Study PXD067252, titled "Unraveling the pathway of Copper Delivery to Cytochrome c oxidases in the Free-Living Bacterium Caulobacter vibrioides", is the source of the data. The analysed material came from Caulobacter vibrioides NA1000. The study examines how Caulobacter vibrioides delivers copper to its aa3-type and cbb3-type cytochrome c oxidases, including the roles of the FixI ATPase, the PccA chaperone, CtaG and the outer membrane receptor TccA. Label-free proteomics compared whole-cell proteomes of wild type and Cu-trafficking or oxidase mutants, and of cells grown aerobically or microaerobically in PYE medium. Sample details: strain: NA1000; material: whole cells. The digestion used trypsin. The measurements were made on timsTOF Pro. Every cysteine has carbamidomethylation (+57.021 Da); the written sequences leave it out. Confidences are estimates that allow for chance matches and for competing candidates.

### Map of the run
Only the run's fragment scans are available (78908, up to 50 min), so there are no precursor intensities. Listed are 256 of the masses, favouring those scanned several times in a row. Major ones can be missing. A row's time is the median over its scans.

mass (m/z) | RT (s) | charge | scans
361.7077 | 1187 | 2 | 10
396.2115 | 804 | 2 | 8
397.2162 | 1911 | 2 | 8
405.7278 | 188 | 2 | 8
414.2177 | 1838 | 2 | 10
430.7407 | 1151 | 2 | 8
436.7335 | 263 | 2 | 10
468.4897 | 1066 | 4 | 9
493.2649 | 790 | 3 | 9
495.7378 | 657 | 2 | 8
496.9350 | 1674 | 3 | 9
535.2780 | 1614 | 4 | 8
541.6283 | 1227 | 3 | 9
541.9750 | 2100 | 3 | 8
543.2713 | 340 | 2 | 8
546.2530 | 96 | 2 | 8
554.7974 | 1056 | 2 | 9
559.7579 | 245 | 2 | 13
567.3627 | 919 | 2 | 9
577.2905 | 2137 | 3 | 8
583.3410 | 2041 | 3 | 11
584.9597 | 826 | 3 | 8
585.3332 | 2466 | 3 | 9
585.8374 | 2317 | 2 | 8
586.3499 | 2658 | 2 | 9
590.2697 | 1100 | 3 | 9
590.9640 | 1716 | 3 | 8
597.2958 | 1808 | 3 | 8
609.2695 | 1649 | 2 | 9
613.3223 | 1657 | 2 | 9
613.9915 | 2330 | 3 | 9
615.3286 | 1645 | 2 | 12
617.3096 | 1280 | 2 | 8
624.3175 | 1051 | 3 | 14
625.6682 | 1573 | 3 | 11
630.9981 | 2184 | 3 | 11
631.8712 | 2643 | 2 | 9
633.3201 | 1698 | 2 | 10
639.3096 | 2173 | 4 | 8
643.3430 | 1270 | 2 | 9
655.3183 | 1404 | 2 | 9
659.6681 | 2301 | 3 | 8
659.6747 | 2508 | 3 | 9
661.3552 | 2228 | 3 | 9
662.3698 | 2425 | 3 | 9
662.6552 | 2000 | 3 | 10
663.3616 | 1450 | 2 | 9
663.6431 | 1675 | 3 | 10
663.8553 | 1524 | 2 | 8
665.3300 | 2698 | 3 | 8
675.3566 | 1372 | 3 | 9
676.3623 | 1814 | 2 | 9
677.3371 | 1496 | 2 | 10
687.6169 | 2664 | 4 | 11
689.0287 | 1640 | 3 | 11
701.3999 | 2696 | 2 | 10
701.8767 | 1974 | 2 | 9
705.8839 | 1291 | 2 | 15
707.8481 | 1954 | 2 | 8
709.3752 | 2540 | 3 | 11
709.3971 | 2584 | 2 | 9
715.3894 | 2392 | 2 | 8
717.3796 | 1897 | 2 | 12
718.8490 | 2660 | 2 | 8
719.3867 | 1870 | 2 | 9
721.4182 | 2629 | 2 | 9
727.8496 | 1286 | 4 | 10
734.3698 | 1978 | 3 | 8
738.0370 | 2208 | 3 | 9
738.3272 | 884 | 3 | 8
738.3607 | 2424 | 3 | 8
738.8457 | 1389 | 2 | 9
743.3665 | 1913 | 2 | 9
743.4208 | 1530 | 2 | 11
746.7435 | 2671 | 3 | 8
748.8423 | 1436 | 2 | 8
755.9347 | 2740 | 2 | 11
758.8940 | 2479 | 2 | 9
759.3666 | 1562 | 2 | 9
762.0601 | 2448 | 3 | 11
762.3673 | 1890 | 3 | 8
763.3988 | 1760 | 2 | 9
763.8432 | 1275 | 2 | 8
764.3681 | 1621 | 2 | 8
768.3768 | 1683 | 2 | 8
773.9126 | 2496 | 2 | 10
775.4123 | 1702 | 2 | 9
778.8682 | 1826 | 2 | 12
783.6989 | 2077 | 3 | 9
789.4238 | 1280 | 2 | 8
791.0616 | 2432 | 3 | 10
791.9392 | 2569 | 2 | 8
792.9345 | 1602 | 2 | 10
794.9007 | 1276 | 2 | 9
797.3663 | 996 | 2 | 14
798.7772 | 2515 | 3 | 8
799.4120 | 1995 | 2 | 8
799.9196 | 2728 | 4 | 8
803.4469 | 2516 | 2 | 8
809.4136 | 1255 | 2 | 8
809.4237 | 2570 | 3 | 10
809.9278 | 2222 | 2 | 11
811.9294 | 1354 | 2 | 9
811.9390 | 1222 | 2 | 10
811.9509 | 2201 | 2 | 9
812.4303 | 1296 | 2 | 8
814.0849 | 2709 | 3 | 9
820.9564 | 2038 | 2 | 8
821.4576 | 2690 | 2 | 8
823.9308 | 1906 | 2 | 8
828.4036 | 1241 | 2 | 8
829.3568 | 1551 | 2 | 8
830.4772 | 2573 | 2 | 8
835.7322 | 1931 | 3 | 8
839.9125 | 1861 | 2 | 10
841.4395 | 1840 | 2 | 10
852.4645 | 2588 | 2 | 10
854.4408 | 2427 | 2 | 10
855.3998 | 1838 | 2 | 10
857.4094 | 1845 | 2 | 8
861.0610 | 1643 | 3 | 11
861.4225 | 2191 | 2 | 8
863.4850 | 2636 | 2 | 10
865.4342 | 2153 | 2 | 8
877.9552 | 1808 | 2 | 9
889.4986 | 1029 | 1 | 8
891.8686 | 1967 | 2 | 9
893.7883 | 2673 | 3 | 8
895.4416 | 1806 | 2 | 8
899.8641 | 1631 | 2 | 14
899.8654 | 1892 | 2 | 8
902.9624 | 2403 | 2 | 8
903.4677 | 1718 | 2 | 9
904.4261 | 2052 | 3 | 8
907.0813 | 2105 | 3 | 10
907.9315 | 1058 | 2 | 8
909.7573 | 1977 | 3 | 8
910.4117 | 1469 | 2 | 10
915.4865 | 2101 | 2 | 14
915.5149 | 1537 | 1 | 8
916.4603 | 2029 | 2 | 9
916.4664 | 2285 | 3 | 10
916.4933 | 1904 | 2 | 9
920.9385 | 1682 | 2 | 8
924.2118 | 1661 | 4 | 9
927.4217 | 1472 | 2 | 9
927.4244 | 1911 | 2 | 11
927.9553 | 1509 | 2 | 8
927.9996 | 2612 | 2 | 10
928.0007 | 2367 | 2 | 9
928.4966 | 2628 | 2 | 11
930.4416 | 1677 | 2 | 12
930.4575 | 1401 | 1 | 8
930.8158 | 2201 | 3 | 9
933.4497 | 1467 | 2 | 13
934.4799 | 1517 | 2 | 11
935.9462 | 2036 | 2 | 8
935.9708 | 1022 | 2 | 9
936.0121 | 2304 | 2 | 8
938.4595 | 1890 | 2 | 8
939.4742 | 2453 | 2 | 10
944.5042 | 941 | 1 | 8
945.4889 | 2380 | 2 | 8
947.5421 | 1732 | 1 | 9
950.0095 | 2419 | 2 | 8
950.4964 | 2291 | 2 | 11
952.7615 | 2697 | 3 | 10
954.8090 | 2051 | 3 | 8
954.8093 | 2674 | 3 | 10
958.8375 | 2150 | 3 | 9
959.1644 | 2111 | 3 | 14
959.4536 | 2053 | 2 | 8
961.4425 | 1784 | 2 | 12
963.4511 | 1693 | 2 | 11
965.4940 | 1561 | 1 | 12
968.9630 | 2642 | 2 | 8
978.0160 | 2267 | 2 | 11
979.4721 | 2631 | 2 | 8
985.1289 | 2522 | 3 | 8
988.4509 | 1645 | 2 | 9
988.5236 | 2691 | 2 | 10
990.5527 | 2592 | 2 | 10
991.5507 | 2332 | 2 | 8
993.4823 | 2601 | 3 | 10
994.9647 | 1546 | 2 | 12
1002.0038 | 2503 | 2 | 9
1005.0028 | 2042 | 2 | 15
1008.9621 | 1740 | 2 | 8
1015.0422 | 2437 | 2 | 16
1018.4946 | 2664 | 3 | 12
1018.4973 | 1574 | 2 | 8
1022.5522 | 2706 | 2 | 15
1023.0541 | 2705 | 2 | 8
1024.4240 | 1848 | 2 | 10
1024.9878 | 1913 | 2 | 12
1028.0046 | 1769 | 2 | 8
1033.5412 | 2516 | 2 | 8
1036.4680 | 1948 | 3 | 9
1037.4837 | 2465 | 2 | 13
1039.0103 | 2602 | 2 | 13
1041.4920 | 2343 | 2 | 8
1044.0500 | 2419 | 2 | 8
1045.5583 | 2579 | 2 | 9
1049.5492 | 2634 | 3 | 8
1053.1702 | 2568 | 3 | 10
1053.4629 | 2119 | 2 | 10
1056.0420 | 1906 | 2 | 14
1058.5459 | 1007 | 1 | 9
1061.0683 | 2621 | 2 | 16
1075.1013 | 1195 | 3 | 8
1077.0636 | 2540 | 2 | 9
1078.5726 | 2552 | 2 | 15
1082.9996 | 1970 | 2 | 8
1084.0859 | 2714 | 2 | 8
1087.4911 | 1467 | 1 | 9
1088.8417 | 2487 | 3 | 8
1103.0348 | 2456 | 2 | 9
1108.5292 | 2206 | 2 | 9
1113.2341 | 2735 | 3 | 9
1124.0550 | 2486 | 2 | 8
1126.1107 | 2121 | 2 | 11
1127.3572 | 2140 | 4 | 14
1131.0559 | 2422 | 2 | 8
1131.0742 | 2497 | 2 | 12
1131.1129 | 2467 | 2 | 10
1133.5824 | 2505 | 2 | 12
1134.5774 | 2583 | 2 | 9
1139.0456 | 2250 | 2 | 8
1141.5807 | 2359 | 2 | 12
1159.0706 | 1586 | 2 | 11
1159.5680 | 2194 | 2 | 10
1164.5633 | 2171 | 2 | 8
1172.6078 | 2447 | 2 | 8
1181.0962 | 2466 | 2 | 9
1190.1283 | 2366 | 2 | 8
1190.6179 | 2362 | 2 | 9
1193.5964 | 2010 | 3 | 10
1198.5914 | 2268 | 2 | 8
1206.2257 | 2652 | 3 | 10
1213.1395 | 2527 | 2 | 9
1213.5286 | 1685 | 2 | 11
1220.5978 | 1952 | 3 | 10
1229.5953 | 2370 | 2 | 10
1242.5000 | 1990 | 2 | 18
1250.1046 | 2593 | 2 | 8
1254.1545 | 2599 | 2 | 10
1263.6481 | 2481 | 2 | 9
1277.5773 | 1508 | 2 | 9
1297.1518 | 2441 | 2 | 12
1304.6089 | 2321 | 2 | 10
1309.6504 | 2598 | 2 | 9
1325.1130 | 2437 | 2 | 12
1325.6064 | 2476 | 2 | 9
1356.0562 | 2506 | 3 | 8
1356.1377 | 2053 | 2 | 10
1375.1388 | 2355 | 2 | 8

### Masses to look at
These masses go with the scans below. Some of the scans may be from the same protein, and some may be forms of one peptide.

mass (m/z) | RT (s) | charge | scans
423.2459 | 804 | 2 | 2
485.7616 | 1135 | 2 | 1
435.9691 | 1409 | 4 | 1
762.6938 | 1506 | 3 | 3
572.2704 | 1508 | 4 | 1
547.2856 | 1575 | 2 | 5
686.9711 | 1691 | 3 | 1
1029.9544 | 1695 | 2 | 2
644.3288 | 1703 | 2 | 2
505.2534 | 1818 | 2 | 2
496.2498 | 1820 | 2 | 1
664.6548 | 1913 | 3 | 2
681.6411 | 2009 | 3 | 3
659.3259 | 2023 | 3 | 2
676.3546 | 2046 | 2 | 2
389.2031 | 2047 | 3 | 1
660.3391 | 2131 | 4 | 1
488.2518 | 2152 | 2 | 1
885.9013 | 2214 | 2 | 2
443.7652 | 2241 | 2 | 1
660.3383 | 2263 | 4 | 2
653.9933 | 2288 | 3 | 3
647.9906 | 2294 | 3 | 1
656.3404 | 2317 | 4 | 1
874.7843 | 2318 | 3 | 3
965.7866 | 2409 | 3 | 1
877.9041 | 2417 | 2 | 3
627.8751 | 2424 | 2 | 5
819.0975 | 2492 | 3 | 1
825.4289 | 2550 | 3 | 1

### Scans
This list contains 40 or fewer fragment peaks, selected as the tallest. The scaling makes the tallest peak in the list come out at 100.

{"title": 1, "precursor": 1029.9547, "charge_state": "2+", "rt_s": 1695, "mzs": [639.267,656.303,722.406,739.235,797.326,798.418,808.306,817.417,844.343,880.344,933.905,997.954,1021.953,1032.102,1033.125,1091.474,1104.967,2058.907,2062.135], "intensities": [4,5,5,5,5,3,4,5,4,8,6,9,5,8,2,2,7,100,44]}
Fragment assignments: y5 (639.267), y7 (797.326), parent-CH4SO++ (997.954), parent (2058.907)
Best match: DGKPQDEVVYMSAM(+15.99)EESK
Est. probability: 0.50
Competing matches: DGKPQDEVVYM(+15.99)SAMEESK, 0.05
The doubt is over which residue is modified.

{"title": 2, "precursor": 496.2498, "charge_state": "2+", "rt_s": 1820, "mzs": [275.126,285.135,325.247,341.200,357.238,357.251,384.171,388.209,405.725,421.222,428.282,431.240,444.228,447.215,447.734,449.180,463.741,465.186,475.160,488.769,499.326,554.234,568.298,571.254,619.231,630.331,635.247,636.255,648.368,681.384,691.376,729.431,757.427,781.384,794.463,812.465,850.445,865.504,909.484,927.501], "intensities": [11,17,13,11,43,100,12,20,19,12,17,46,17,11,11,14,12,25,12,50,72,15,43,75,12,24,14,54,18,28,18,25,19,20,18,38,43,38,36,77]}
Fragment assignments: y3 (357.251), y4 (428.282), y5 (499.326), y7 (729.431), b6 (635.247), y8-CH4SO (812.465), b4-H2O (475.160), b6-CH4SO (571.254), b8-CH4SO (781.384)
Best match: DM(+15.99)T(-18.01)FAAPLK
Est. probability: 0.75
Competing matches: D(-18.01)M(+15.99)TFAAPLK, 0.15
The doubt is over which residue is modified.

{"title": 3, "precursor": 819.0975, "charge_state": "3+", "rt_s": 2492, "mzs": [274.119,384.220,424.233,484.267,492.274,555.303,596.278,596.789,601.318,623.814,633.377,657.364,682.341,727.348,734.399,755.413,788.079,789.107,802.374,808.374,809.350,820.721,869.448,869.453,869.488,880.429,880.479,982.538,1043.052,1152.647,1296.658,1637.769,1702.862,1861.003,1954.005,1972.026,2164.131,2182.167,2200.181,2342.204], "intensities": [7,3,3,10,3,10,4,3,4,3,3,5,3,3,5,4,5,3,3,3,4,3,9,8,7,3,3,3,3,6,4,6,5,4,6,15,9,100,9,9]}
Fragment assignments: y5 (555.303), y7 (755.413), y8 (869.453), y9 (982.538), y11 (1152.647), y12++ (633.377), y17++ (880.479), y20++ (1043.052), y21 (2182.167), y22 (2342.204), b2 (274.119), b4 (484.267), b19 (1972.026), y21-H2O (2164.131), b19-H2O (1954.005)
Best match: ICPIET(-18.01)PEGPNIGLINSLATHAR
Est. probability: 0.70
Competing matches: ICPIE(-18.01)TPEGPNIGLINSLATHAR, 0.20
The doubt is over which residue is modified.

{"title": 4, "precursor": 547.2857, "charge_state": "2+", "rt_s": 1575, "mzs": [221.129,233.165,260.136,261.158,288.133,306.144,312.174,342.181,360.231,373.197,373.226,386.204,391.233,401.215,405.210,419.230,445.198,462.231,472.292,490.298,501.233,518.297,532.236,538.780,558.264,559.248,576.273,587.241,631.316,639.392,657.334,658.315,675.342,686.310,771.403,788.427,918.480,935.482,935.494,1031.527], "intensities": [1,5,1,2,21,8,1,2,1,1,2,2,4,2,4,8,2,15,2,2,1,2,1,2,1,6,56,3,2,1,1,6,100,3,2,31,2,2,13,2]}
Fragment assignments: y3 (405.210), y4 (462.231), y5 (576.273), y6 (675.342), y7 (788.427), y8 (935.494), b3 (306.144), b4 (419.230), b5 (518.297), y5-H2O (558.264), y5-NH3 (559.248), y6-H2O (657.334), y6-NH3 (658.315), y7-NH3 (771.403), y7-NH3++ (386.204), b3-H2O (288.133), b4-H2O (401.215), a4 (391.233), internal FI-CO (233.165), internal FI (261.158), internal FIV (360.231)
Best match: GTFIVNGTER
Est. probability: 0.99

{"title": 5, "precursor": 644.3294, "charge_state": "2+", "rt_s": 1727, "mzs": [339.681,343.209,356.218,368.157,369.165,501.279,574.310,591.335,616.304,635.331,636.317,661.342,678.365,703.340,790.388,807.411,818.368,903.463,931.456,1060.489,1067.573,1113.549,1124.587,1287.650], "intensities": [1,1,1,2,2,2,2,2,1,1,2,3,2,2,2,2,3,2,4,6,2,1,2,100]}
Fragment assignments: y4 (591.335), y5 (678.365), y5++ (339.681), y6 (807.411), y8 (1067.573), y9 (1124.587), b3 (368.157), b9 (1113.549), y4-NH3 (574.310), y5-NH3 (661.342), y6-NH3 (790.388), y7-NH3 (903.463), parent-H2O++ (635.331), parent (1287.650)
Best match: YGFIESPYRR
Est. probability: 0.99
Probably mixed in: LIEIDSDSAPAR/2 at m/z 643.83, with y3 (343.209), b3 (356.218), y5 (501.279), y6 (616.304), y7 (703.340), y8 (818.368), y10 (1060.489)

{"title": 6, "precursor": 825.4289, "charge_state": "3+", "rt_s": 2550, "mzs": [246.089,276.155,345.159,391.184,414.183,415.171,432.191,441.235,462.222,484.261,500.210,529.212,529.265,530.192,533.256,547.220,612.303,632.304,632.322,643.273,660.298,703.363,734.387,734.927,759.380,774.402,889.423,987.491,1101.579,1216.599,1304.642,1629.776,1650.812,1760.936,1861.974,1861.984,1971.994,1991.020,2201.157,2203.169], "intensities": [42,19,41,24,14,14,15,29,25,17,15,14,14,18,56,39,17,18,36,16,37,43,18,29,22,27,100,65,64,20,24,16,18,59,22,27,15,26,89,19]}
Fragment assignments: none made
Best match: no peptide assigned

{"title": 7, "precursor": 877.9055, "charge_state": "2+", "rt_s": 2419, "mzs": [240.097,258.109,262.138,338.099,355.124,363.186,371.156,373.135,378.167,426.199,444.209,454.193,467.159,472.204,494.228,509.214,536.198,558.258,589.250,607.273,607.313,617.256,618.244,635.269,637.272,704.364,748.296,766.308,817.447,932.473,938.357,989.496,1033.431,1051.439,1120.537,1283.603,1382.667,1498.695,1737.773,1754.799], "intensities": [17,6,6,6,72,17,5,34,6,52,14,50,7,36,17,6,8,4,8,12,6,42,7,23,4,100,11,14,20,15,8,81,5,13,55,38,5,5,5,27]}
Fragment assignments: y2 (262.138), y3 (363.186), y4 (494.228), y5 (607.313), y6 (704.364), y7 (817.447), y8 (932.473), y9 (989.496), y10 (1120.537), y11 (1283.603), y12 (1382.667), b2 (258.109), b3 (373.135), b4 (472.204), b5 (635.269), b6 (766.308), b8 (938.357), b9 (1051.439), b2-H2O (240.097), b3-H2O (355.124), b4-H2O (454.193), b5-H2O (617.256), b5-NH3 (618.244), b6-H2O (748.296), b9-H2O (1033.431), a4 (444.209), a5 (607.273), parent (1754.799), internal DVY (378.167), internal YMGD (467.159), internal PLMTD (558.258)
Best match: EQDVYMGDIPLMTDK
Est. probability: 0.99

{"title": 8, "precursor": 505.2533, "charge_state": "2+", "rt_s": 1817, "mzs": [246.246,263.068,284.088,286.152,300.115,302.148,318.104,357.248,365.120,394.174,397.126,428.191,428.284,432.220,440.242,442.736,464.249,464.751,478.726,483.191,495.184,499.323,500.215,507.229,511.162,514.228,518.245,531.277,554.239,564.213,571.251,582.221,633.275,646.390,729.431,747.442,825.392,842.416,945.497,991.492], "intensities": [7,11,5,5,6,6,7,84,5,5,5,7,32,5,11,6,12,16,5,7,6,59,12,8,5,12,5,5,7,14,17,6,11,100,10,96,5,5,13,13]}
Fragment assignments: y3 (357.248), y4 (428.284), y5 (499.323), y6 (646.390), y7 (747.442), b2 (263.068), b5 (582.221), y7-H2O (729.431), b5-H2O (564.213)
Best match: DM(+15.99)TFAAPLK
Est. probability: 0.99

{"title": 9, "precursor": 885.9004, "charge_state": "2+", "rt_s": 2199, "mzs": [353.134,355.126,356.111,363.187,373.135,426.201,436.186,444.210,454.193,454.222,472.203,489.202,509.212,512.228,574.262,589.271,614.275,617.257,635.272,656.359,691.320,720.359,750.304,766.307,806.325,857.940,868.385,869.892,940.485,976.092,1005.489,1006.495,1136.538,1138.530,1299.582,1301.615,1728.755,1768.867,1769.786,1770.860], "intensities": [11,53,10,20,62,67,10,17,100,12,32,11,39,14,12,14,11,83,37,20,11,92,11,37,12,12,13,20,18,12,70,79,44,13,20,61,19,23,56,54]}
Against scan 7, this peptide measures about 15.99 Da heavier. Recurring here: scan 7's b3, b4, b5, b6 and y3. Moved by the same mass: that scan's y6 to 720.359, y9 to 1005.489, y10 to 1136.538.
Fragment assignments: y3 (363.187), y6 (720.359), y9 (1005.489), y10 (1136.538), b3 (373.135), b4 (472.203), b5 (635.272), b6 (766.307), y6-CH4SO (656.359), y12-NH3++ (691.320), b3-H2O (355.126), b3-NH3 (356.111), b4-H2O (454.193), b5-H2O (617.257), a4 (444.210), y9 isotope (1006.495)
Best match: EQDVYMGDIPLM(+15.99)TDK
Est. probability: 0.90

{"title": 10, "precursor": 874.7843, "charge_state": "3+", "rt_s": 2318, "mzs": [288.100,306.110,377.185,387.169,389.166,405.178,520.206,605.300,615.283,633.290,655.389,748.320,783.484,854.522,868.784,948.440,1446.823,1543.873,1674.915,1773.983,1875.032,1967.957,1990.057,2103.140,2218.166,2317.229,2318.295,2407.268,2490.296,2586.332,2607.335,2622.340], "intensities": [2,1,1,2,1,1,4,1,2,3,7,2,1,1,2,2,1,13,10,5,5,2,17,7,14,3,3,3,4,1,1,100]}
Fragment assignments: y7 (655.389), y8 (783.484), y9 (854.522), y14 (1446.823), y15 (1543.873), y16 (1674.915), y17 (1773.983), y18 (1875.032), y19 (1990.057), y20 (2103.140), y21 (2218.166), y22 (2317.229), b3 (306.110), b4 (405.178), b5 (520.206), b6 (633.290), b7 (748.320), b9 (948.440), b18 (1967.957), b3-H2O (288.100), b4-H2O (387.169), b6-H2O (615.283), a4 (377.185), a6 (605.300), parent-H2O+++ (868.784), parent (2622.340), internal SSVD (389.166)
Best match: MSSVDIDTVMPHDLINAKPAAAAVR
Est. probability: 0.99

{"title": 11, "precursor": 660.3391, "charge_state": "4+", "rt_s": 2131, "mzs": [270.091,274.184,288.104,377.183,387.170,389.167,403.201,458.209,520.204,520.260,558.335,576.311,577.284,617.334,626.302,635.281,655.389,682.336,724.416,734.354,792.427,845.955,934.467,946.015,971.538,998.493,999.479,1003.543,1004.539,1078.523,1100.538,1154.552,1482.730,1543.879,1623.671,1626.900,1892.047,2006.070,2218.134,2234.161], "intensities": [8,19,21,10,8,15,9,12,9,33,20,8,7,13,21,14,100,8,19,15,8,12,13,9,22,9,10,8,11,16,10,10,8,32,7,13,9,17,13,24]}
Compared with scan 10, this peptide measures about 16.00 Da heavier. The peaks in common include that scan's b5, y7 and y15. Shifted by that mass: that scan's y19 to 2006.070, y21 to 2234.161.
Fragment assignments: y2 (274.184), y6 (558.335), y7 (655.389), y15 (1543.879), y16++ (845.955), y18++ (946.015), y19 (2006.070), y19++ (1003.543), y21 (2234.161), b5 (520.204), y16-CH4SO (1626.900), b3-H2O (288.104), b4-H2O (387.170), internal SSVD (389.167), internal PHDLI (576.311)
Best match: MSSVDIDTVM(+15.99)PHDLINAKPAAAAVR
Est. probability: 0.90

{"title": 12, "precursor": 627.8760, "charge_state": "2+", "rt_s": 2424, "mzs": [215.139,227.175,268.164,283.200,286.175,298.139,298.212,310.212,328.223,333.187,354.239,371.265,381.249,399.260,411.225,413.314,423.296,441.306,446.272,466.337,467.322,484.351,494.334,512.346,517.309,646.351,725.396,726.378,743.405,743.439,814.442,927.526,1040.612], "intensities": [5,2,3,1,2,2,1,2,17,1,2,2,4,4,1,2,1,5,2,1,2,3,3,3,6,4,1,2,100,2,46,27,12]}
Fragment assignments: y3 (333.187), y4 (446.272), y5 (517.309), y6 (646.351), y7 (743.405), y8 (814.442), y9 (927.526), y10 (1040.612), b2 (215.139), b3 (328.223), b4 (441.306), b5 (512.346), y7-H2O (725.396), y7-NH3 (726.378), b3-H2O (310.212), b4-H2O (423.296), b5-H2O (494.334), a4 (413.314), a5 (484.351), internal LL (227.175), internal ALT-H2O (268.164), internal ALT (286.175), internal APE (298.139), internal LLA (298.212), internal LAPE (411.225)
Best match: TLLLAPEALTGR
Est. probability: 0.99

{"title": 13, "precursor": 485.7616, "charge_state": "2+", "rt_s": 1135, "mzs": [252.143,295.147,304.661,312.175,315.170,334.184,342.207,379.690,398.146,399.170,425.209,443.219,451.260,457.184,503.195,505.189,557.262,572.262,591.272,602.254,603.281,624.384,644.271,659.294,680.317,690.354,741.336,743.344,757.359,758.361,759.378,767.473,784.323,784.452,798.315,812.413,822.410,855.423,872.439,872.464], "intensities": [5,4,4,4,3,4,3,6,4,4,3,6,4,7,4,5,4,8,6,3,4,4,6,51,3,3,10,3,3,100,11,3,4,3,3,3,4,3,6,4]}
Fragment assignments: y2 (312.175), y3 (443.219), y4 (572.262), y5 (659.294), y6 (758.361), y6++ (379.690), y2-NH3 (295.147), y3-H2O (425.209), y6-NH3 (741.336)
Best match: VIVSQ(+0.98)MHR
Est. probability: 0.99

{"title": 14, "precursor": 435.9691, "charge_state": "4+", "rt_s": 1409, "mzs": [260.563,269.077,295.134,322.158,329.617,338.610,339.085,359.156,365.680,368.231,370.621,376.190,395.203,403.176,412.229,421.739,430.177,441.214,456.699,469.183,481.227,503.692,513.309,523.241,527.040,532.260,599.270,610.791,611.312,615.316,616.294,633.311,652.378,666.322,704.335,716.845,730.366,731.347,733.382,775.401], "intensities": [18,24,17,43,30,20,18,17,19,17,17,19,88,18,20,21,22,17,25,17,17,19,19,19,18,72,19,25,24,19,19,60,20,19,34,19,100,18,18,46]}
Fragment assignments: y3 (395.203), y4 (532.260), y5 (633.311), y6 (730.366), y6++ (365.680), y12++ (733.382), y5-NH3 (616.294), y10-NH3++ (610.791), b6-NH3++ (322.158)
Best match: AGFEVRDVHPTHYGR
Est. probability: 0.90

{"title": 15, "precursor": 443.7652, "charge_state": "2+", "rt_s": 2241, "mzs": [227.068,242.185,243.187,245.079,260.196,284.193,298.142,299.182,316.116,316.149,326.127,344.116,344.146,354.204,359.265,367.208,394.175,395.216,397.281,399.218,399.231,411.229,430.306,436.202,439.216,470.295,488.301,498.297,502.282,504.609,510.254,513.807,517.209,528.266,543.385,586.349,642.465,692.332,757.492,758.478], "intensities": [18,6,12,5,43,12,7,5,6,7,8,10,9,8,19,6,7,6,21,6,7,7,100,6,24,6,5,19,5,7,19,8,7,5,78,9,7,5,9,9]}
Fragment assignments: y2 (260.196), y3 (359.265), y4 (430.306), y5 (543.385), y6 (642.465), y7 (757.492), b2 (245.079), b3 (344.146), b5 (528.266), y2-H2O (242.185), b2-H2O (227.068), b4-H2O (439.216), b5-H2O (510.254), a3 (316.149), internal LAVL (397.281)
Best match: EDVLAVLK
Est. probability: 0.99

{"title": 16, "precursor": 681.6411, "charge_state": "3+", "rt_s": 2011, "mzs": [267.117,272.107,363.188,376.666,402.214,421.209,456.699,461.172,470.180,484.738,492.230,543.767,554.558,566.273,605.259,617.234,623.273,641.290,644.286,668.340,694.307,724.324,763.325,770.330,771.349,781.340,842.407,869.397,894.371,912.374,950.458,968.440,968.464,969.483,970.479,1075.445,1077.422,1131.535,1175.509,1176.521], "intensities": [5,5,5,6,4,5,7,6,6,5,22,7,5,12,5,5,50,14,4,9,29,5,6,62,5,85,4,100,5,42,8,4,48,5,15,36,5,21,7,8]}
Fragment assignments: y3 (363.188), y4 (492.230), y5 (623.273), y6 (694.307), y7 (781.340), y8 (912.374), y8++ (456.699), y9 (1075.445), b6 (641.290), b7 (770.330), b8 (869.397), b9 (968.464), b9++ (484.738), b10 (1131.535), b10++ (566.273), y5-H2O (605.259), y7-H2O (763.325), y8-H2O (894.371), b7-H2O++ (376.666), b9-H2O (950.458), internal AMEE (461.172)
Best match: DGKPQDEVVYMSAMEESK
Est. probability: 0.99

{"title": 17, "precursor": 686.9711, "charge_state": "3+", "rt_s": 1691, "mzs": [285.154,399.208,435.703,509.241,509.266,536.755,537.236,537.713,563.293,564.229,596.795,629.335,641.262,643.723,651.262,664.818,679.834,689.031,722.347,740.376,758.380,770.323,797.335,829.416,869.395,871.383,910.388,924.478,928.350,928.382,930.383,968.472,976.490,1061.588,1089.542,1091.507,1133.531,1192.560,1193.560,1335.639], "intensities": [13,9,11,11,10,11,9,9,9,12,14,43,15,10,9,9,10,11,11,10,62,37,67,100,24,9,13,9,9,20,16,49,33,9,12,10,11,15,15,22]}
Relative to scan 16, this peptide measures about 15.99 Da heavier. Shared peaks include scan 16's b7, b8 and b9. Shifted by that mass: that scan's y7 to 797.335, y8 to 928.382.
Fragment assignments: y7 (797.335), y8 (928.382), b7 (770.323), b8 (869.395), b9 (968.472), y9-NH3++ (537.713), y15-NH3++ (871.383), b5-NH3 (509.241)
Best match: DGKPQDEVVYMSAM(+15.99)EESK
Est. probability: 0.90

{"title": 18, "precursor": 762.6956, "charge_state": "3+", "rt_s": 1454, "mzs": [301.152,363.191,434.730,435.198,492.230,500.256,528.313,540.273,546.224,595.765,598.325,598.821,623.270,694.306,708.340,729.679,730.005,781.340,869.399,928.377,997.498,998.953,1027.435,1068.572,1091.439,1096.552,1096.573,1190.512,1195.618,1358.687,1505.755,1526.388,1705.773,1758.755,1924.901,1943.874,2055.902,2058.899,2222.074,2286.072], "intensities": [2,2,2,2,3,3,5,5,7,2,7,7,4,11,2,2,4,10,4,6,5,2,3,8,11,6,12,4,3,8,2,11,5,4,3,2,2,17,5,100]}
Against scan 17, the neutral mass is about 227.17 Da heavier. The peaks in common include scan 17's y8. Moved by the same mass: scan 17's b7 to 997.498 (b9 here), b8 to 1096.573 (b10 here).
Fragment assignments: y3 (363.191), y4 (492.230), y5 (623.270), y6 (694.306), y7 (781.340), y8 (928.377), y9 (1091.439), y9++ (546.224), y10 (1190.512), y10++ (595.765), y15 (1758.755), y17 (1943.874), y18 (2058.899), b5 (528.313), b8++ (434.730), b9 (997.498), b10 (1096.573), b11 (1195.618), b11++ (598.325), b12 (1358.687), y9-CH4SO (1027.435), b10-NH3++ (540.273), a10 (1068.572), parent (2286.072), internal KDG (301.152)
Best match: VKDGKPQDEVVYM(+15.99)SAMEESK
Est. probability: 0.99

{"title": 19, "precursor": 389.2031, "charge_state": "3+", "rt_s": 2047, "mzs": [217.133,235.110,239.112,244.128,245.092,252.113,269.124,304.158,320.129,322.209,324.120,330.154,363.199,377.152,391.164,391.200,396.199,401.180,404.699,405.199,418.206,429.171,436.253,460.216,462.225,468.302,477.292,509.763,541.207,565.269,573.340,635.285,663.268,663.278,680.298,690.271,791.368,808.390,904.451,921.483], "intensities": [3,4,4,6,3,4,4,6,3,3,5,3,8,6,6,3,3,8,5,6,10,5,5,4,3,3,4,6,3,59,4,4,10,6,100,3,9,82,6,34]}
Fragment assignments: y2 (304.158), y3 (418.206), y4 (565.269), y5 (680.298), y6 (808.390), y6++ (404.699), y7 (921.483), y8++ (509.763), y3-NH3 (401.180), y5-NH3 (663.278), y6-NH3 (791.368), y7-NH3 (904.451), b4-H2O (468.302), a2 (217.133), internal KD (244.128)
Best match: FPIKDFNER
Est. probability: 0.99

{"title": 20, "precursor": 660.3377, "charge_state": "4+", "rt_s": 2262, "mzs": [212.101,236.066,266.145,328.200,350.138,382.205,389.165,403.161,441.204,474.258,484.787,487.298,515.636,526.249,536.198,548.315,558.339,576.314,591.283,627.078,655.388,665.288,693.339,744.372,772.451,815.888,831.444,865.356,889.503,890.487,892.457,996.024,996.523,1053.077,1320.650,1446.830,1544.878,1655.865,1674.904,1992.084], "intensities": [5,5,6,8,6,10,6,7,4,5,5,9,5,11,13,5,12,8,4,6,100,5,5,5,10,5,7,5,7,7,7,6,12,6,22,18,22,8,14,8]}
Relative to scan 10, this peptide measures about 15.99 Da heavier. The peaks in common include that scan's y7, y14 and y16. Moved by the same mass: scan 10's b5 to 536.198.
Fragment assignments: y5 (487.298), y6 (558.339), y7 (655.388), y7++ (328.200), y10++ (484.787), y14 (1446.830), y15++ (772.451), y16 (1674.904), b5 (536.198), b8 (865.356), b12++ (665.288), b4-H2O (403.161), internal PAAAA (382.205), internal SSVD (389.165), internal PHDLI (576.314)
Best match: M(+15.99)SSVDIDTVMPHDLINAKPAAAAVR
Est. probability: 0.90

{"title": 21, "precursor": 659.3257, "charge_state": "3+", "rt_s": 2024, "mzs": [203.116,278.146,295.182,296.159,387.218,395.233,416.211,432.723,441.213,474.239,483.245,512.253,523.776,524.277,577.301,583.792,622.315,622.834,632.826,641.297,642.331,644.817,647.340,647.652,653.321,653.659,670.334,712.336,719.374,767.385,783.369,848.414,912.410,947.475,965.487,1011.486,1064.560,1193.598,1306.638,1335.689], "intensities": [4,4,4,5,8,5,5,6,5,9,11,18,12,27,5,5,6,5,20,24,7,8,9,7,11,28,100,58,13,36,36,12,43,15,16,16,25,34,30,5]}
Fragment assignments: y3 (441.213), y4 (512.253), y5 (641.297), y6 (712.336), y7 (783.369), y8 (912.410), y9 (1011.486), y12 (1306.638), b3 (387.218), b6 (670.334), b7 (767.385), b8++ (432.723), b9 (965.487), b9++ (483.245), b10 (1064.560), b11 (1193.598), b12++ (632.826), b13 (1335.689), y5-CH4SO (577.301), y7-CH4SO (719.374), y8-CH4SO (848.414), y12-H2O++ (644.817), b9-H2O (947.475), b9-H2O++ (474.239), b10-H2O++ (523.776), b10-NH3++ (524.277), parent-H2O+++ (653.321), parent-NH3+++ (653.659), internal PPT (296.159)
Best match: VMRPGEPPTVEAAEAM(+15.99)FK
Est. probability: 0.99

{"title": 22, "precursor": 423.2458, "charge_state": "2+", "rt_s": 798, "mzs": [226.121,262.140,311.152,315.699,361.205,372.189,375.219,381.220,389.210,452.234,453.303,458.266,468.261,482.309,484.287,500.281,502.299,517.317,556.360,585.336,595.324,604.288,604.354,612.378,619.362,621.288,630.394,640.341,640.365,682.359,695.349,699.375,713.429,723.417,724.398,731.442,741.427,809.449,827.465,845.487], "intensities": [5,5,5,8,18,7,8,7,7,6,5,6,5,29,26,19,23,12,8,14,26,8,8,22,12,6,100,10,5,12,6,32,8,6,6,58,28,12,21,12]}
Fragment assignments: y2 (262.140), y3 (361.205), y4 (517.317), y5 (630.394), y5++ (315.699), y6 (731.442), b6 (699.375), y4-NH3 (500.281), y5-H2O (612.378), y6-H2O (713.429), b4-NH3 (468.261), b6-NH3 (682.359), parent (845.487), internal LRVD (484.287)
Best match: NTLRVDK
Est. probability: 0.99

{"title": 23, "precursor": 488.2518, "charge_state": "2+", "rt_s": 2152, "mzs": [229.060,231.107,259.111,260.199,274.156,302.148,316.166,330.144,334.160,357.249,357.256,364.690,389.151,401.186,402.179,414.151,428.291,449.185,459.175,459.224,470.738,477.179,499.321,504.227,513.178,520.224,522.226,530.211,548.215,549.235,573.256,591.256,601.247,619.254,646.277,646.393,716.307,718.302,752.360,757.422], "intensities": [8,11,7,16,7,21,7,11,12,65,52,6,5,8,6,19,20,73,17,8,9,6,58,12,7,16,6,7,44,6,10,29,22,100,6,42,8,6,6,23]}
Compared with scan 8, the neutral mass is about 34.00 Da lighter. Shared peaks include scan 8's y3, y4, y5 and y6. Moved by the same mass: that scan's b2 to 229.060, b5 to 548.215.
Fragment assignments: y2 (260.199), y3 (357.249), y4 (428.291), y5 (499.321), y6 (646.393), b2 (229.060), b4 (477.179), b5 (548.215), b6 (619.254), b7 (716.307), b4-H2O (459.175), b5-H2O (530.211), b6-H2O (601.247), a4 (449.185), a5 (520.224), a6 (591.256)
Best match: D(-18.01)MTFAAPLK
Est. probability: 0.55
Competing matches: DMT(-18.01)FAAPLK, 0.35
The doubt is over which residue is modified.

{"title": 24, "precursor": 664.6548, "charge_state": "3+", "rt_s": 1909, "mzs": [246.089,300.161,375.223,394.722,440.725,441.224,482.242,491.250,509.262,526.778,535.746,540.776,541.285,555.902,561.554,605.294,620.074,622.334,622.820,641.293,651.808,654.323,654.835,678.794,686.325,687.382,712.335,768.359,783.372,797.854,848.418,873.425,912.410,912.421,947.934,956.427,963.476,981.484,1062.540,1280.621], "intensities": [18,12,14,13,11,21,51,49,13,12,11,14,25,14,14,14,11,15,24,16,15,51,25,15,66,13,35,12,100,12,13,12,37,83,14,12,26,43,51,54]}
Relative to scan 21, the neutral mass is about 15.99 Da heavier. The peaks in common include that scan's y3, y5, y6 and y8. Shifted by that mass, divided by the ion's charge: that scan's b6 to 686.325, b7 to 783.372, b8++ to 440.725, b9 to 981.484, b9++ to 491.250.
Fragment assignments: y3 (441.224), y5 (641.293), y6 (712.335), y8 (912.410), y16++ (873.425), b6 (686.325), b7 (783.372), b8++ (440.725), b9 (981.484), b9++ (491.250), b10++ (540.776), b11++ (605.294), b12 (1280.621), b9-H2O (963.476), b9-H2O++ (482.242), b10-H2O (1062.540), a3 (375.223)
Best match: VM(+15.99)RPGEPPTVEAAEAM(+15.99)FK
Est. probability: 0.99

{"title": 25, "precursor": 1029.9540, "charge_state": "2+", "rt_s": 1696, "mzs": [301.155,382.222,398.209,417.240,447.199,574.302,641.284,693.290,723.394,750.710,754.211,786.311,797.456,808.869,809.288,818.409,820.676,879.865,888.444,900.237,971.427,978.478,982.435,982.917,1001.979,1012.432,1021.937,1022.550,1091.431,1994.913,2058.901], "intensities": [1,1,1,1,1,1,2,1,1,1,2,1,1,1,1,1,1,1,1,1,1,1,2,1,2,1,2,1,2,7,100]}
Fragment assignments: y9 (1091.431), y15++ (879.865), b3 (301.155), b4 (398.209), b6 (641.284)
Best match: DGKPQDEVVYM(+15.99)SAMEESK
Est. probability: 0.35
Competing matches: DGKPQDEVVYMSAM(+15.99)EESK, 0.20
The doubt is over which residue is modified.

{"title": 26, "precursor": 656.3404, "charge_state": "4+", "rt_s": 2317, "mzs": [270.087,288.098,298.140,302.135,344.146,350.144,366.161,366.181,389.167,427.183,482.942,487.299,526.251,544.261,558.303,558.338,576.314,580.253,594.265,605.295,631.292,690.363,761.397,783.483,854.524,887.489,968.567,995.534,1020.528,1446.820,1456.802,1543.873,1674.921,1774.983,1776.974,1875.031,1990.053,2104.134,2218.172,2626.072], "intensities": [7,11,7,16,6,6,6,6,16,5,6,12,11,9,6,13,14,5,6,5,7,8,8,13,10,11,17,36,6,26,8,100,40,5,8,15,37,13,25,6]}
Same neutral mass as scan 10, in a different charge state and at about the same time. The peaks in common include that scan's y8, y9, y14, y15, y16, y18, y19 and y21.
Fragment assignments: y5 (487.299), y6 (558.338), y8 (783.483), y9 (854.524), y10 (968.567), y14 (1446.820), y14+++ (482.942), y15 (1543.873), y16 (1674.921), y17++ (887.489), y18 (1875.031), y19 (1990.053), y19++ (995.534), y21 (2218.172), b3-H2O (288.098), internal SVD (302.135), internal DID (344.146), internal PHD (350.144), internal MPH (366.161), internal HDL (366.181), internal SSVD (389.167), internal PHDLI (576.314), internal PHDLIN (690.363)
Best match: MSSVDIDTVMPHDLINAKPAAAAVR
Est. probability: 0.99

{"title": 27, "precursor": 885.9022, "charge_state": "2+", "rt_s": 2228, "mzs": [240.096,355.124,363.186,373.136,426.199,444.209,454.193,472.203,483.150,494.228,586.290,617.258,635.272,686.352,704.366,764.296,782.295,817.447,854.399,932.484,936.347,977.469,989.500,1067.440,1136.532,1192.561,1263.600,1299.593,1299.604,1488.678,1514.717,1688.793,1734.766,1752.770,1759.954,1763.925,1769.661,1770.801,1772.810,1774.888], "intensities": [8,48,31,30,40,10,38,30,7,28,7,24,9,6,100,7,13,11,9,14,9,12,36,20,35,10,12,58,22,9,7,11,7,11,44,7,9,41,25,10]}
Same precursor as scan 9 and at about the same time. A modification may sit on another residue here, which would move the fragments between the two sites. Shared peaks include scan 9's b3, b4, b5, y3 and y10.
Fragment assignments: y3 (363.186), y4 (494.228), y6 (704.366), y7 (817.447), y8 (932.484), y9 (989.500), y10 (1136.532), y11 (1299.593), b3 (373.136), b4 (472.203), b5 (635.272), b6 (782.295), b9 (1067.440), y6-H2O (686.352), b2-H2O (240.096), b3-H2O (355.124), b4-H2O (454.193), b5-H2O (617.258), b6-H2O (764.296), b8-H2O (936.347), a4 (444.209), parent (1770.801)
Best match: EQDVYM(+15.99)GDIPLMTDK
Est. probability: 0.99

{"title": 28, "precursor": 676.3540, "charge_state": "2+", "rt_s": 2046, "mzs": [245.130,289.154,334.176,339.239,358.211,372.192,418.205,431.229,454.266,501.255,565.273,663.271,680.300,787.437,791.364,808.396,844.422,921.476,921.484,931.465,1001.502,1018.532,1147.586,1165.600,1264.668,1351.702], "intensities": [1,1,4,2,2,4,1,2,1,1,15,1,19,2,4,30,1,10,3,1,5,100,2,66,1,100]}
Compared with scan 19, the neutral mass is about 186.11 Da heavier. Shared peaks include scan 19's y3, y4, y5, y6 and y7.
Fragment assignments: y3 (418.205), y4 (565.273), y5 (680.300), y6 (808.396), y7 (921.476), y8 (1018.532), y9 (1165.600), y10 (1264.668), b3 (334.176), b4 (431.229), b7 (787.437), y5-NH3 (663.271), y6-NH3 (791.364), y8-NH3 (1001.502), y8-NH3++ (501.255), y9-H2O (1147.586), parent (1351.702), internal FP (245.130), internal PIK (339.239), internal FPI (358.211), internal PIKD (454.266)
Best match: SVFPIKDFNER
Est. probability: 0.99

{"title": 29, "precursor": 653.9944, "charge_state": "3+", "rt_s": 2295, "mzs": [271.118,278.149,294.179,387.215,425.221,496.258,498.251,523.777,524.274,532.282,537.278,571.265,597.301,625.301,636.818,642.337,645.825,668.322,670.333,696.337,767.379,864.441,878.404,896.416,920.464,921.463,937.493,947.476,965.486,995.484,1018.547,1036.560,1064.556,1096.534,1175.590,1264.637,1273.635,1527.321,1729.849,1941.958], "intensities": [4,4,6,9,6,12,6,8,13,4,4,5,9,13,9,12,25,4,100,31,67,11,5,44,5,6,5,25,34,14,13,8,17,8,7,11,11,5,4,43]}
Relative to scan 21, this peptide measures about 15.99 Da lighter. Shared peaks include that scan's b3, b6, b7, b9 and b10. Shifted by that mass: that scan's y3 to 425.221, y4 to 496.258, y5 to 625.301, y6 to 696.337, y8 to 896.416.
Fragment assignments: y2 (294.179), y3 (425.221), y4 (496.258), y5 (625.301), y6 (696.337), y8 (896.416), y9 (995.484), y9++ (498.251), y10 (1096.534), y12++ (645.825), y16 (1729.849), b3 (387.215), b6 (670.333), b7 (767.379), b8 (864.441), b9 (965.486), b10 (1064.556), b11++ (597.301), b12 (1264.637), y8-H2O (878.404), y12-H2O++ (636.818), b9-H2O (947.476), b10-H2O++ (523.777), b11-H2O (1175.590), a6 (642.337), a9 (937.493), a10 (1036.560), internal PPTVE (524.274)
Best match: VMRPGEPPTVEAAEAMFK
Est. probability: 0.99

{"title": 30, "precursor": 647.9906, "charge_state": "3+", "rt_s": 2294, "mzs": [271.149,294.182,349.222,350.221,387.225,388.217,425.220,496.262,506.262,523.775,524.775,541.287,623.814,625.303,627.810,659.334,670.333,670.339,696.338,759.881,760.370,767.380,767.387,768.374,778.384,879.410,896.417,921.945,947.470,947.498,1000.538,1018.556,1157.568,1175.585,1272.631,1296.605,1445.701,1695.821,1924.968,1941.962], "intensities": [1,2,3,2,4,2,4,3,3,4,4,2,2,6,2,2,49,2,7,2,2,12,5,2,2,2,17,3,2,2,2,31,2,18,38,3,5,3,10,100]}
Relative to scan 29, the neutral mass is about 18.01 Da lighter. Shared peaks include that scan's b6, b7, y2, y3, y4, y5, y6 and y8. Moved by the same mass: that scan's b9 to 947.470.
Fragment assignments: y2 (294.182), y3 (425.220), y4 (496.262), y5 (625.303), y6 (696.338), y7 (767.380), y8 (896.417), y12 (1272.631), y15++ (778.384), y17++ (921.945), b5 (541.287), b5++ (271.149), b6 (670.333), b7 (767.387), b9 (947.470), b10++ (523.775), b11 (1175.585), b12++ (623.814), b13++ (659.334), y12-H2O++ (627.810), b11-H2O (1157.568), parent (1941.962), internal PPT(-18.01)VE (506.262)
Best match: VMRPGEPPT(-18.01)VEAAEAMFK
Est. probability: 0.90

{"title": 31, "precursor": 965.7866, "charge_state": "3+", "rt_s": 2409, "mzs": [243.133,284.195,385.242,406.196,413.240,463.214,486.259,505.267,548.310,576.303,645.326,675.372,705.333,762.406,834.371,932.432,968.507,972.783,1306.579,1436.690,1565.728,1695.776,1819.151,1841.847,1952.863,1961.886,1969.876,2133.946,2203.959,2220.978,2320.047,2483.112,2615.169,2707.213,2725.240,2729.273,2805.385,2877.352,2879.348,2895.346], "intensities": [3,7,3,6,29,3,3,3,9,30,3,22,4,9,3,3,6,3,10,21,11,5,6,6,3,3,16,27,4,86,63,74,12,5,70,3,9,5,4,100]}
Fragment assignments: y5 (705.333), y6 (834.371), y11 (1436.690), y12 (1565.728), y14 (1841.847), y16 (2133.946), y17 (2220.978), y19 (2483.112), y20++ (1306.579), y21 (2725.240), b3 (284.195), b4 (413.240), b5 (576.303), b6 (675.372), b7 (762.406), b19 (2320.047), y15-H2O (1952.863), y17-NH3 (2203.959), y21-H2O (2707.213), a5 (548.310), parent (2895.346), internal LE (243.133), internal LEY (406.196), internal VLEY (505.267)
Best match: AVLEYVSYEFEEPKYDVEECIQR
Est. probability: 0.99

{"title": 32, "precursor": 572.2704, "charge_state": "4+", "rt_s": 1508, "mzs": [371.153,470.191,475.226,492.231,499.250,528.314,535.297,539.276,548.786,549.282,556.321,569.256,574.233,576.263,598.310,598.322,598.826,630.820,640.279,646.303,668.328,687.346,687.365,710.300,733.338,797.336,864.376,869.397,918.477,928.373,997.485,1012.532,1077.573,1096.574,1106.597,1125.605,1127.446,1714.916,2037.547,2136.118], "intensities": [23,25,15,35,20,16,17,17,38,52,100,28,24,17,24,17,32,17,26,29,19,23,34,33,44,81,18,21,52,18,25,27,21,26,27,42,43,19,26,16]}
Same neutral mass as scan 18, in a different charge state. A modification may sit on another residue here, which would move the fragments between the two sites. The peaks in common include scan 18's b5, b9, b10, b11++, y4 and y8.
Fragment assignments: y4 (492.231), y6 (710.300), y7 (797.336), y8 (928.373), b5 (528.314), b9 (997.485), b9++ (499.250), b10 (1096.574), b10++ (548.786), b11++ (598.322), y6-CH4SO (646.303), y7-CH4SO (733.338), y8-CH4SO (864.376), internal PQDE (470.191), internal PQDEV (569.256), internal PQDEVV (668.328), b10++ isotope (549.282)
Best match: VKDGKPQDEVVYMSAM(+15.99)EESK
Est. probability: 0.90

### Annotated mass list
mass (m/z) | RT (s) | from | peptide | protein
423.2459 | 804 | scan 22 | NTLRVDK | rpoB
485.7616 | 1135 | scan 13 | VIVSQ(+0.98)MHR | rpoB
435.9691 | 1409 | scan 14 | AGFEVRDVHPTHYGR | rpoB
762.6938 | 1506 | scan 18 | VKDGKPQDEVVYM(+15.99)SAMEESK | rpoB
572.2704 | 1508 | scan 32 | VKDGKPQDEVVYMSAM(+15.99)EESK | rpoB
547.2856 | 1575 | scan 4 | GTFIVNGTER | rpoB
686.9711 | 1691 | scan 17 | DGKPQDEVVYMSAM(+15.99)EESK | rpoB
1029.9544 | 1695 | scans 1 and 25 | DGKPQDEVVYMSAM(+15.99)EESK (uncertain) | rpoB, if the peptide is right
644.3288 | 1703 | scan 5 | YGFIESPYRR | rpoB
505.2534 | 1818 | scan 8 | DM(+15.99)TFAAPLK | rpoB
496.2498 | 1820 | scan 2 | DM(+15.99)T(-18.01)FAAPLK (site uncertain) | rpoB
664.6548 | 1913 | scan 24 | VM(+15.99)RPGEPPTVEAAEAM(+15.99)FK | rpoB
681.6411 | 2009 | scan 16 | DGKPQDEVVYMSAMEESK | rpoB
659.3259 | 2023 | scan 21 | VMRPGEPPTVEAAEAM(+15.99)FK | rpoB
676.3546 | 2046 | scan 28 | SVFPIKDFNER | rpoB
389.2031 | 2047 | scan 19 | FPIKDFNER | rpoB
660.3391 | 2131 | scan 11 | MSSVDIDTVM(+15.99)PHDLINAKPAAAAVR | rpoB
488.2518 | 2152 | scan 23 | D(-18.01)MTFAAPLK (site uncertain) | rpoB
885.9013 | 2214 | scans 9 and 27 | EQDVYM(+15.99)GDIPLMTDK | rpoB
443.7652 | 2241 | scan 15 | EDVLAVLK | rpoB
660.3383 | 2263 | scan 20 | M(+15.99)SSVDIDTVMPHDLINAKPAAAAVR | rpoB
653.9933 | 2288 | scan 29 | VMRPGEPPTVEAAEAMFK | rpoB
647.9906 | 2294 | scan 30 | VMRPGEPPT(-18.01)VEAAEAMFK | rpoB
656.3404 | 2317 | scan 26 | MSSVDIDTVMPHDLINAKPAAAAVR | rpoB
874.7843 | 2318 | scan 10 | MSSVDIDTVMPHDLINAKPAAAAVR | rpoB
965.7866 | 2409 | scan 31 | AVLEYVSYEFEEPKYDVEECIQR | rpoB
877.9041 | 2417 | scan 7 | EQDVYMGDIPLMTDK | rpoB
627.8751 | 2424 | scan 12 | TLLLAPEALTGR | rpoB
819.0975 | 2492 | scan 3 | ICPIET(-18.01)PEGPNIGLINSLATHAR (site uncertain) | rpoB
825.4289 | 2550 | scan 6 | not assigned | -

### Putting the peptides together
- Scans 2, 3, 4, 5, 7, 8, 9, 10, 11, 12, 13, 14, 15, 16, 17, 18, 19, 20, 21, 22, 23, 24, 26, 27, 28, 29, 30, 31 and 32: 17 peptides of DNA-directed RNA polymerase subunit beta (rpoB, B8GZW7). These scans cover residues 59-101, 125-157, 292-303, 357-363, 377-394, 431-438, 487-511, 551-588 and 592-621 of its 1356 residues. Scans 1 and 25 may belong here too.